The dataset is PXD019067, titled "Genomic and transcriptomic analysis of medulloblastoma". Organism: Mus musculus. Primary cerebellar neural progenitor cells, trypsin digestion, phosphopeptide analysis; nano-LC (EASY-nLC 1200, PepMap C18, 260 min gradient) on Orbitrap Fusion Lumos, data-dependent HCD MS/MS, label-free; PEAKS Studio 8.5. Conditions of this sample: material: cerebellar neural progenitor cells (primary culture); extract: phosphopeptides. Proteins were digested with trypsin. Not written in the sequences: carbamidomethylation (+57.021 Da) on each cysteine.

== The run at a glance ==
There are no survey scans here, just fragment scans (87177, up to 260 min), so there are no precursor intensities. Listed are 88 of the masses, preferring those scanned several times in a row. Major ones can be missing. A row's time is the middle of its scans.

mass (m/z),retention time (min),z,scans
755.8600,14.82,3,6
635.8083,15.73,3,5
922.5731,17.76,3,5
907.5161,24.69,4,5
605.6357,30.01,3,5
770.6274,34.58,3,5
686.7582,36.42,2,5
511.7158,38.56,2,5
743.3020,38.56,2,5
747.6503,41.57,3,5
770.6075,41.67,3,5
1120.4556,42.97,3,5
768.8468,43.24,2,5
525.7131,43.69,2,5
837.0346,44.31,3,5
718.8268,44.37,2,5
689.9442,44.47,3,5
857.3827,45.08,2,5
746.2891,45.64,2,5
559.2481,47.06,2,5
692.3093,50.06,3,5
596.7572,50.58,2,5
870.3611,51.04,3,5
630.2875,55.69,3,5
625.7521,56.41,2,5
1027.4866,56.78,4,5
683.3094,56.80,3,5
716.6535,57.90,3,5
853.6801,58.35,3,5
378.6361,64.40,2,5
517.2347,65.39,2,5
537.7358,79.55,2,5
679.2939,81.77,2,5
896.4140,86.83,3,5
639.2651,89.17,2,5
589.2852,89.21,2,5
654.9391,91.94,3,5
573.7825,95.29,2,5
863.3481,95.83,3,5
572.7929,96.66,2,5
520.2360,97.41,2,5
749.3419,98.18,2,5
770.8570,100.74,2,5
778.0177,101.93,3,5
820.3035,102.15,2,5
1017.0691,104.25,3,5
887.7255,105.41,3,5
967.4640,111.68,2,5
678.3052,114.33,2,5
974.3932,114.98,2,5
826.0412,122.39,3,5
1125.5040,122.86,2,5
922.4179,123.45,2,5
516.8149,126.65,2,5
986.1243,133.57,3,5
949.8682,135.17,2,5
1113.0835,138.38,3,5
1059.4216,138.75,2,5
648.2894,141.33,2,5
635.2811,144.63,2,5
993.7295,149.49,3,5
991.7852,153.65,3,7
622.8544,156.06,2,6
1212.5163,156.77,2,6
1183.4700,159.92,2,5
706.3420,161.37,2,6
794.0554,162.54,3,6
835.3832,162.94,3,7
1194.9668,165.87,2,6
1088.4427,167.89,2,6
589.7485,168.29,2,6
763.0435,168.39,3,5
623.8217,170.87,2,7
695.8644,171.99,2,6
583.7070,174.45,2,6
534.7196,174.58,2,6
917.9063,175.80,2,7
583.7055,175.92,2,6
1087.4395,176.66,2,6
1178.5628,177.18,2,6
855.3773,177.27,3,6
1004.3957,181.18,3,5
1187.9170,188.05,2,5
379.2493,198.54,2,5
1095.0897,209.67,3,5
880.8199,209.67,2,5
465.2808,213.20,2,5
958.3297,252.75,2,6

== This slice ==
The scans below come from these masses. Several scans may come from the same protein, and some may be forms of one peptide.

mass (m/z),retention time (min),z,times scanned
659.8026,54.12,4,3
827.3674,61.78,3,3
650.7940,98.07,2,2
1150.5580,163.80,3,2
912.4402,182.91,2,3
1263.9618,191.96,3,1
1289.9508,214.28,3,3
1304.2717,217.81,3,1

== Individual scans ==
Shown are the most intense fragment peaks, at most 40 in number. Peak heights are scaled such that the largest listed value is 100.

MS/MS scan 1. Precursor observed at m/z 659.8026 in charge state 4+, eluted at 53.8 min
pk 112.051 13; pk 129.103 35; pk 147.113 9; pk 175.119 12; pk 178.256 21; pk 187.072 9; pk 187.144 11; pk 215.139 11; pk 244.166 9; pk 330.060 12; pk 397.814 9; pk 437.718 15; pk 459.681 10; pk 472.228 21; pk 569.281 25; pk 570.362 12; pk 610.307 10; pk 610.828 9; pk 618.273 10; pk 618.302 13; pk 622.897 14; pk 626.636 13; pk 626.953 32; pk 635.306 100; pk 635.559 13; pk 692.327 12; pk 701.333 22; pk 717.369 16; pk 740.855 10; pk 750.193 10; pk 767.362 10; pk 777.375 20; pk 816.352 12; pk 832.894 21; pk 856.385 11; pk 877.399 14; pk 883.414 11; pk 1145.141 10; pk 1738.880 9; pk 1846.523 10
Best candidate: RNEAFVCKPDPSPPS[Phospho]PSEEEKR
Conf.: 90%
Not ruled out: none in contention
Source protein: Protein scribble homolog (Scrib, Q80U72)
Matched peaks: 175.119 y1, 437.718 y7^2+, 472.228 y8-98^2+, 569.281 y10-98^2+, 618.273 y10^2+, 618.302 b5, 635.306 prec-98^4+, 635.559 prec-98^4+ 13C, 692.327 b12-18^2+, 701.333 b12^2+, 717.369 b6, 740.855 b13-18^2+, 767.362 y14-98^2+, 777.375 y6, 816.352 y14^2+, 832.894 b15-98^2+, 877.399 b7

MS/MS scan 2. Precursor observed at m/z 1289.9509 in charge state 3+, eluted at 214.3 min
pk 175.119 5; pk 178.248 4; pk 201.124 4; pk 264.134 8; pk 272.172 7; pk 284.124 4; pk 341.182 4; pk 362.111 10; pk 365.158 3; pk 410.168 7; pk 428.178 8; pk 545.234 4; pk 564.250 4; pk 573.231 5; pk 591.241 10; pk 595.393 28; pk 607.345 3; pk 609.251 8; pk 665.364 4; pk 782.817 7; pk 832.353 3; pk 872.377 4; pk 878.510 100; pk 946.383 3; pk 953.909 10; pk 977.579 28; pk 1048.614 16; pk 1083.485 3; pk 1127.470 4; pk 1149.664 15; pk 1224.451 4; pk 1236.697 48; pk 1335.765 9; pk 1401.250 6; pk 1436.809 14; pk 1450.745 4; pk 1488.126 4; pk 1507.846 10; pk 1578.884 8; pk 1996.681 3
Best candidate: ETGGTYPPS[Phospho]PPPHSS[Phospho]PTPAATVAATVSTAVPGEPLLPR
Conf.: 30%
Not ruled out: ETGGTYPPS[Phospho]PPPHSSPT[Phospho]PAATVAATVSTAVPGEPLLPR (prob. 20%); ETGGTYPPSPPPHSS[Phospho]PT[Phospho]PAATVAATVSTAVPGEPLLPR (prob. 15%); ETGGTYPPS[Phospho]PPPHS[Phospho]SPTPAATVAATVSTAVPGEPLLPR (prob. 5%)
Source protein: Protein scribble homolog (Scrib, Q80U72), if the peptide is right
Matched peaks (first sequence): 175.119 y1, 201.124 TV internal, 272.172 y2, 284.124 PGE internal, 341.182 TPAA internal, 362.111 PPS[Phospho] internal, 428.178 b5-18, 591.241 b6-18, 595.393 y5, 607.345 PGEPLL internal, 609.251 b6, 872.377 b9-98, 878.510 y8, 977.579 y9, 1048.614 y10, 1149.664 y11, 1236.697 y12, 1335.765 y13, 1436.809 y14, 1507.846 y15, 1578.884 y16

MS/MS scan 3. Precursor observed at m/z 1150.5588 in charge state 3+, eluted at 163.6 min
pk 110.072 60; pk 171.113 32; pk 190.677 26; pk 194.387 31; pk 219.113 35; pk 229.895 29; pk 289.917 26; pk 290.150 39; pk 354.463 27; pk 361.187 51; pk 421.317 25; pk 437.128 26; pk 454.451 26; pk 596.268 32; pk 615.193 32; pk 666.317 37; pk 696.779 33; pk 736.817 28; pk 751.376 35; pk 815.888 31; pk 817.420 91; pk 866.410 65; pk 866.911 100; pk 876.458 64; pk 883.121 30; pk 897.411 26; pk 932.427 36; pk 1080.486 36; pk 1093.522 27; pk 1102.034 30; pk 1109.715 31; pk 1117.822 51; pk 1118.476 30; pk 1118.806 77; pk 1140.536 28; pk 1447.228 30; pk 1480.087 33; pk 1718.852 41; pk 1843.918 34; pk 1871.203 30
Best candidate: AFAAVPTVHPPENSATQPPTPGPAAS[Phospho]PEQLSFR
Conf.: 55%
Not ruled out: none in contention
Source protein: Protein scribble homolog (Scrib, Q80U72), if the peptide is right
Matched peaks: 110.072 immonium H, 219.113 b2, 290.150 b3, 361.187 b4, 596.268 PPENSA internal, 817.420 y16-98^2+, 866.410 y16^2+, 866.911 y16^2+ 13C, 876.458 y7, 1718.852 b17

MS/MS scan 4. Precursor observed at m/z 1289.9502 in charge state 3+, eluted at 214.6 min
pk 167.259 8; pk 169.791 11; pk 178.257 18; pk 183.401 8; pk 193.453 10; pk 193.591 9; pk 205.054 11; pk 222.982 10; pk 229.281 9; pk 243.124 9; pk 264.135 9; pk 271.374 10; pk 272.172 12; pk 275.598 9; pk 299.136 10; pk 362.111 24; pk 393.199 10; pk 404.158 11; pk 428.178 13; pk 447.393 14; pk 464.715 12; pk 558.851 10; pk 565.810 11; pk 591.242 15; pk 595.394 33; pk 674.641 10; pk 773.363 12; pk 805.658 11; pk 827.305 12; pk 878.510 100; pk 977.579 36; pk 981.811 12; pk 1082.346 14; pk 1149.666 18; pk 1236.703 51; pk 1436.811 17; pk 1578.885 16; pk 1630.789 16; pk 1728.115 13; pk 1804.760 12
Best candidate: ETGGTYPPS[Phospho]PPPHSS[Phospho]PTPAATVAATVSTAVPGEPLLPR
Conf.: 15%
Not ruled out: ETGGTYPPS[Phospho]PPPHSSPT[Phospho]PAATVAATVSTAVPGEPLLPR (prob. 10%); ETGGTYPPSPPPHSS[Phospho]PT[Phospho]PAATVAATVSTAVPGEPLLPR (prob. 5%)
Source protein: Protein scribble homolog (Scrib, Q80U72), if the peptide is right
Matched peaks (first sequence): 272.172 y2, 362.111 PPS[Phospho] internal, 428.178 b5-18, 591.242 b6-18, 595.394 y5, 878.510 y8, 977.579 y9, 1149.666 y11, 1236.703 y12, 1436.811 y14, 1578.885 y16

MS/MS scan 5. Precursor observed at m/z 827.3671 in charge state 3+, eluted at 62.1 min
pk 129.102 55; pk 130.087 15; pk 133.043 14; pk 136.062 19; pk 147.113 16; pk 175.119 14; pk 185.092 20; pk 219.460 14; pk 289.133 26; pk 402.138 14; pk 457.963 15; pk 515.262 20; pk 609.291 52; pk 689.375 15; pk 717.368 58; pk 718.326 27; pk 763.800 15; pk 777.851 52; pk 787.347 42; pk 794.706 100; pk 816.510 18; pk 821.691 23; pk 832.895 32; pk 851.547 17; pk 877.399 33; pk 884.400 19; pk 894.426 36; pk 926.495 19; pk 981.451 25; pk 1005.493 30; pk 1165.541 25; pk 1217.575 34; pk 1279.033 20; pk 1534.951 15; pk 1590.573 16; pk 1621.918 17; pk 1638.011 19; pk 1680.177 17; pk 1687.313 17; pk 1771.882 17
Best candidate: RNEAFVCKPDPSPPS[Phospho]PSEEEK
Conf.: 85%
Not ruled out: none in contention
Source protein: Protein scribble homolog (Scrib, Q80U72)
Matched peaks: 129.102 y1-18, 130.087 y1-17, 133.043 immonium C(cam), 147.113 y1, 185.092 PS internal, 289.133 CK internal, 609.291 b10^2+, 689.375 a6, 717.368 b6, 718.326 y6, 787.347 y7-98, 794.706 prec-98^3+, 821.691 prec-17^3+, 832.895 b15-98^2+, 877.399 b7, 884.400 y8-98, 981.451 y9-98, 1005.493 b8, 1165.541 y11-98, 1217.575 b10

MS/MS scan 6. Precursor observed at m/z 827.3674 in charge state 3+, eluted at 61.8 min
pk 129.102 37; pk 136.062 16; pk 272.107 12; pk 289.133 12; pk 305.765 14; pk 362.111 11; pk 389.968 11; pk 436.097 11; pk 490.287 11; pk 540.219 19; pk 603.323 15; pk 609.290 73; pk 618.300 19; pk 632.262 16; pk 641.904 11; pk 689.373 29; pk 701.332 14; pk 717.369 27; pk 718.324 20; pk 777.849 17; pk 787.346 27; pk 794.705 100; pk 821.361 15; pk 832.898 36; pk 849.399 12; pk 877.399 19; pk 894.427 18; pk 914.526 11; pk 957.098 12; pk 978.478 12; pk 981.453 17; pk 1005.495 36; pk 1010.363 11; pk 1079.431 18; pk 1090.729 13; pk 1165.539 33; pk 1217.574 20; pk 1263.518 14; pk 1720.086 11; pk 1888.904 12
Same precursor as scan 5 and at about the same time. Shared peaks include scan 5's b6, b7, b8, b10, b10^2+ and y6.
Best candidate: RNEAFVCKPDPSPPS[Phospho]PSEEEK
Conf.: 90%
Not ruled out: none in contention
Source protein: Protein scribble homolog (Scrib, Q80U72)
Matched peaks: 129.102 y1-18, 289.133 CK internal, 362.111 PPS[Phospho] internal, 540.219 y9^2+, 609.290 b10^2+, 618.300 b5, 632.262 y11^2+, 689.373 a6, 701.332 b12^2+, 717.369 b6, 718.324 y6, 787.346 y7-98, 794.705 prec-98^3+, 821.361 prec-18^3+, 832.898 b15-98^2+, 849.399 a7, 877.399 b7, 981.453 y9-98, 1005.495 b8, 1079.431 y9, 1165.539 y11-98, 1217.574 b10, 1263.518 y11

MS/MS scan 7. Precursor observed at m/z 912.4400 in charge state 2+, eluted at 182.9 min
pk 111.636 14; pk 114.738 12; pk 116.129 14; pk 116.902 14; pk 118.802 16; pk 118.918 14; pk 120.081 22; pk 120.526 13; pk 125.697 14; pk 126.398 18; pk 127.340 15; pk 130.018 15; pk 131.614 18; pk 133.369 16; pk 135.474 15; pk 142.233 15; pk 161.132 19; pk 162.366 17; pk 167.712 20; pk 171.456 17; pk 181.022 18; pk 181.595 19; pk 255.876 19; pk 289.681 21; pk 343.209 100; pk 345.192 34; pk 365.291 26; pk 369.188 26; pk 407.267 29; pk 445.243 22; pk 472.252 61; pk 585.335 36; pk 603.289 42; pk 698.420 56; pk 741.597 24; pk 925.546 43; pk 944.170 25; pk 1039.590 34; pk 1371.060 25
Best candidate: GVS[Phospho]FDQANNLLIEPAR
Conf.: 90%
Not ruled out: none in contention
Source protein: Protein scribble homolog (Scrib, Q80U72)
Matched peaks: 120.081 immonium F, 343.209 y3, 472.252 y4, 585.335 y5, 698.420 y6, 925.546 y8, 1039.590 y9

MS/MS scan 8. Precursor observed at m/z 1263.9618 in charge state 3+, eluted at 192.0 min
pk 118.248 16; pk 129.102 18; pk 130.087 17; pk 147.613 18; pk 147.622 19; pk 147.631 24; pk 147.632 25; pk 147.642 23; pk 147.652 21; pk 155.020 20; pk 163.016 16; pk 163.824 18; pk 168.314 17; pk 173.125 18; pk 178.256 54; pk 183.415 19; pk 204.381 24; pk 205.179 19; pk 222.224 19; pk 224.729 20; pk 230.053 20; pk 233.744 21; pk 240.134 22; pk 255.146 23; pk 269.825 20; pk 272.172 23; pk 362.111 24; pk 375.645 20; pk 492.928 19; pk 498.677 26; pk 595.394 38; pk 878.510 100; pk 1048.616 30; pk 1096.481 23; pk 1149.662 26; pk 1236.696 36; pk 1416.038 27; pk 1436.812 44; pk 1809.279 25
Best candidate: ETGGTYPPSPPPHSS[Phospho]PTPAATVAATVSTAVPGEPLLPR as its M+2 isotope
Conf.: 20%
Not ruled out: ETGGTYPPS[Phospho]PPPHSSPTPAATVAATVSTAVPGEPLLPR as its M+2 isotope (prob. 15%); ETGGTYPPSPPPHSSPT[Phospho]PAATVAATVSTAVPGEPLLPR as its M+2 isotope (prob. 10%)
Source protein: Protein scribble homolog (Scrib, Q80U72), if the peptide is right
Matched peaks (first sequence): 240.134 PAA internal, 255.146 y2-17, 272.172 y2, 595.394 y5, 878.510 y8, 1048.616 y10, 1096.481 b22-18^2+, 1149.662 y11, 1236.696 y12, 1436.812 y14

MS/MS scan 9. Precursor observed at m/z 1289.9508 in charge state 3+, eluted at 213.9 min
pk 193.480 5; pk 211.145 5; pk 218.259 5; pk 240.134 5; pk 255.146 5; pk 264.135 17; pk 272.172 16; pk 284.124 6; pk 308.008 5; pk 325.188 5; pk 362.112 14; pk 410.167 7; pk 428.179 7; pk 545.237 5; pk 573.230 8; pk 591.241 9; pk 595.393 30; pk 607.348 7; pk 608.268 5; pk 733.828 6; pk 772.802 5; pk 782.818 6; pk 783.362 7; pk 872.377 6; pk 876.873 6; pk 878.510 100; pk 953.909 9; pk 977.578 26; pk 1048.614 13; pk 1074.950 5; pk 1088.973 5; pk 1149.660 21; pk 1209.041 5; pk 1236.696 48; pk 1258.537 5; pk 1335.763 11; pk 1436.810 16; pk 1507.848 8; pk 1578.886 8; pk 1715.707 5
Best candidate: ETGGTYPPS[Phospho]PPPHSS[Phospho]PTPAATVAATVSTAVPGEPLLPR
Conf.: 30%
Not ruled out: ETGGTYPPS[Phospho]PPPHSSPT[Phospho]PAATVAATVSTAVPGEPLLPR (prob. 15%); ETGGTYPPSPPPHSS[Phospho]PT[Phospho]PAATVAATVSTAVPGEPLLPR (prob. 10%); ETGGTYPPS[Phospho]PPPHS[Phospho]SPTPAATVAATVSTAVPGEPLLPR (prob. 5%)
Source protein: Protein scribble homolog (Scrib, Q80U72), if the peptide is right
Matched peaks (first sequence): 211.145 PL internal, 240.134 PAA internal, 255.146 y2-17, 272.172 y2, 284.124 PGE internal, 325.188 AVPG internal, 362.112 PPS[Phospho] internal, 428.179 b5-18, 591.241 b6-18, 595.393 y5, 607.348 PGEPLL internal, 872.377 b9-98, 876.873 b17-98^2+, 878.510 y8, 977.578 y9, 1048.614 y10, 1149.660 y11, 1236.696 y12, 1335.763 y13, 1436.810 y14, 1507.848 y15, 1578.886 y16

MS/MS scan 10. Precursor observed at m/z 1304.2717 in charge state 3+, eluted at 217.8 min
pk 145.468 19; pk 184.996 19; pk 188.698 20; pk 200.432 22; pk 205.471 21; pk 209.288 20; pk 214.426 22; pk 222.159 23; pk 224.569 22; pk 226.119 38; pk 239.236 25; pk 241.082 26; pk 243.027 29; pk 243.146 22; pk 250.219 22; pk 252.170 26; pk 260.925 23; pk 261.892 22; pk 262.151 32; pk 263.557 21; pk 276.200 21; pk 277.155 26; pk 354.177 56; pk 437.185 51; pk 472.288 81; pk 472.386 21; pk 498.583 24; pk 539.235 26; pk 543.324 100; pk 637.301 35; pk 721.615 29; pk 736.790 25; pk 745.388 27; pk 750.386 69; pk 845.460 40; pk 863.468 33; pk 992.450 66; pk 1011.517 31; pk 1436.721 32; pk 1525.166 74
Best candidate: VLTCYLLPQQPLPSLEDAGQQSS[Phospho]PSESCSDAPLSR
Conf.: 70%
Not ruled out: VLTCYLLPQQPLPSLEDAGQQS[Phospho]SPSESCSDAPLSR (prob. 10%); VLTCYLLPQQPLPSLEDAGQQSSPS[Phospho]ESCSDAPLSR (prob. 10%)
Source protein: Protein scribble homolog (Scrib, Q80U72)
Matched peaks (first sequence): 262.151 y2, 354.177 PQQ internal, 437.185 CYL internal, 472.288 y4, 543.324 y5, 637.301 b5, 736.790 y13^2+, 745.388 y7, 750.386 b6, 845.460 b7-18, 863.468 b7, 992.450 y9

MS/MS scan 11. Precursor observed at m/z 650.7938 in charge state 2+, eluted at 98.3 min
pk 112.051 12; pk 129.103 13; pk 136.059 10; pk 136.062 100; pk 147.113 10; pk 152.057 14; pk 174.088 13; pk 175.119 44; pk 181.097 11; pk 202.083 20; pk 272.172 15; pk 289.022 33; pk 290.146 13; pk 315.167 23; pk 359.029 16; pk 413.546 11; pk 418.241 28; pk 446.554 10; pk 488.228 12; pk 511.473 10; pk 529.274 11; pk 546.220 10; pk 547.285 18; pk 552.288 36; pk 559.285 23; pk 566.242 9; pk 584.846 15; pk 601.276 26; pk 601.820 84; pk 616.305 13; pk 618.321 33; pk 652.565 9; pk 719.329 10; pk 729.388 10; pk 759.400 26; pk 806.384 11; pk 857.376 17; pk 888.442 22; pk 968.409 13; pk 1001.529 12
Best candidate: NSLESIS[Phospho]SIDR
Conf.: 65%
Not ruled out: NSLESISS[Phospho]IDR (prob. 30%)
Source protein: Protein scribble homolog (Scrib, Q80U72)
Matched peaks (first sequence): 174.088 a2, 175.119 y1, 202.083 b2, 290.146 y2, 315.167 b3, 559.285 y5-98, 759.400 y7-98, 857.376 y7, 888.442 y8-98, 968.409 y8-18, 1001.529 y9-98

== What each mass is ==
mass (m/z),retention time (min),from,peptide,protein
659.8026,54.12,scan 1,RNEAFVCKPDPSPPS[Phospho]PSEEEKR,Scrib
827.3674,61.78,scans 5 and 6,RNEAFVCKPDPSPPS[Phospho]PSEEEK,Scrib
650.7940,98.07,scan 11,NSLESIS[Phospho]SIDR (site uncertain),Scrib
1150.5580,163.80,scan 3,AFAAVPTVHPPENSATQPPTPGPAAS[Phospho]PEQLSFR (uncertain),"Scrib, if the peptide is right"
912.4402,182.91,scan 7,GVS[Phospho]FDQANNLLIEPAR,Scrib
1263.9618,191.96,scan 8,ETGGTYPPSPPPHSS[Phospho]PTPAATVAATVSTAVPGEPLLPR as its M+2 isotope (only a guess),"Scrib, if the peptide is right"
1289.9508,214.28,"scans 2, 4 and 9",ETGGTYPPS[Phospho]PPPHSS[Phospho]PTPAATVAATVSTAVPGEPLLPR (only a guess),"Scrib, if the peptide is right"
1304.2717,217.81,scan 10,VLTCYLLPQQPLPSLEDAGQQSS[Phospho]PSESCSDAPLSR (site uncertain),Scrib

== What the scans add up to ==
- Scans 1, 5, 6, 7, 10 and 11: 5 peptides of Protein scribble homolog (Scrib, Q80U72). These scans cover residues 410-444, 492-513, 692-707 and 1205-1215 of its 1665 residues. Scans 2, 3, 4, 8 and 9 may belong here too.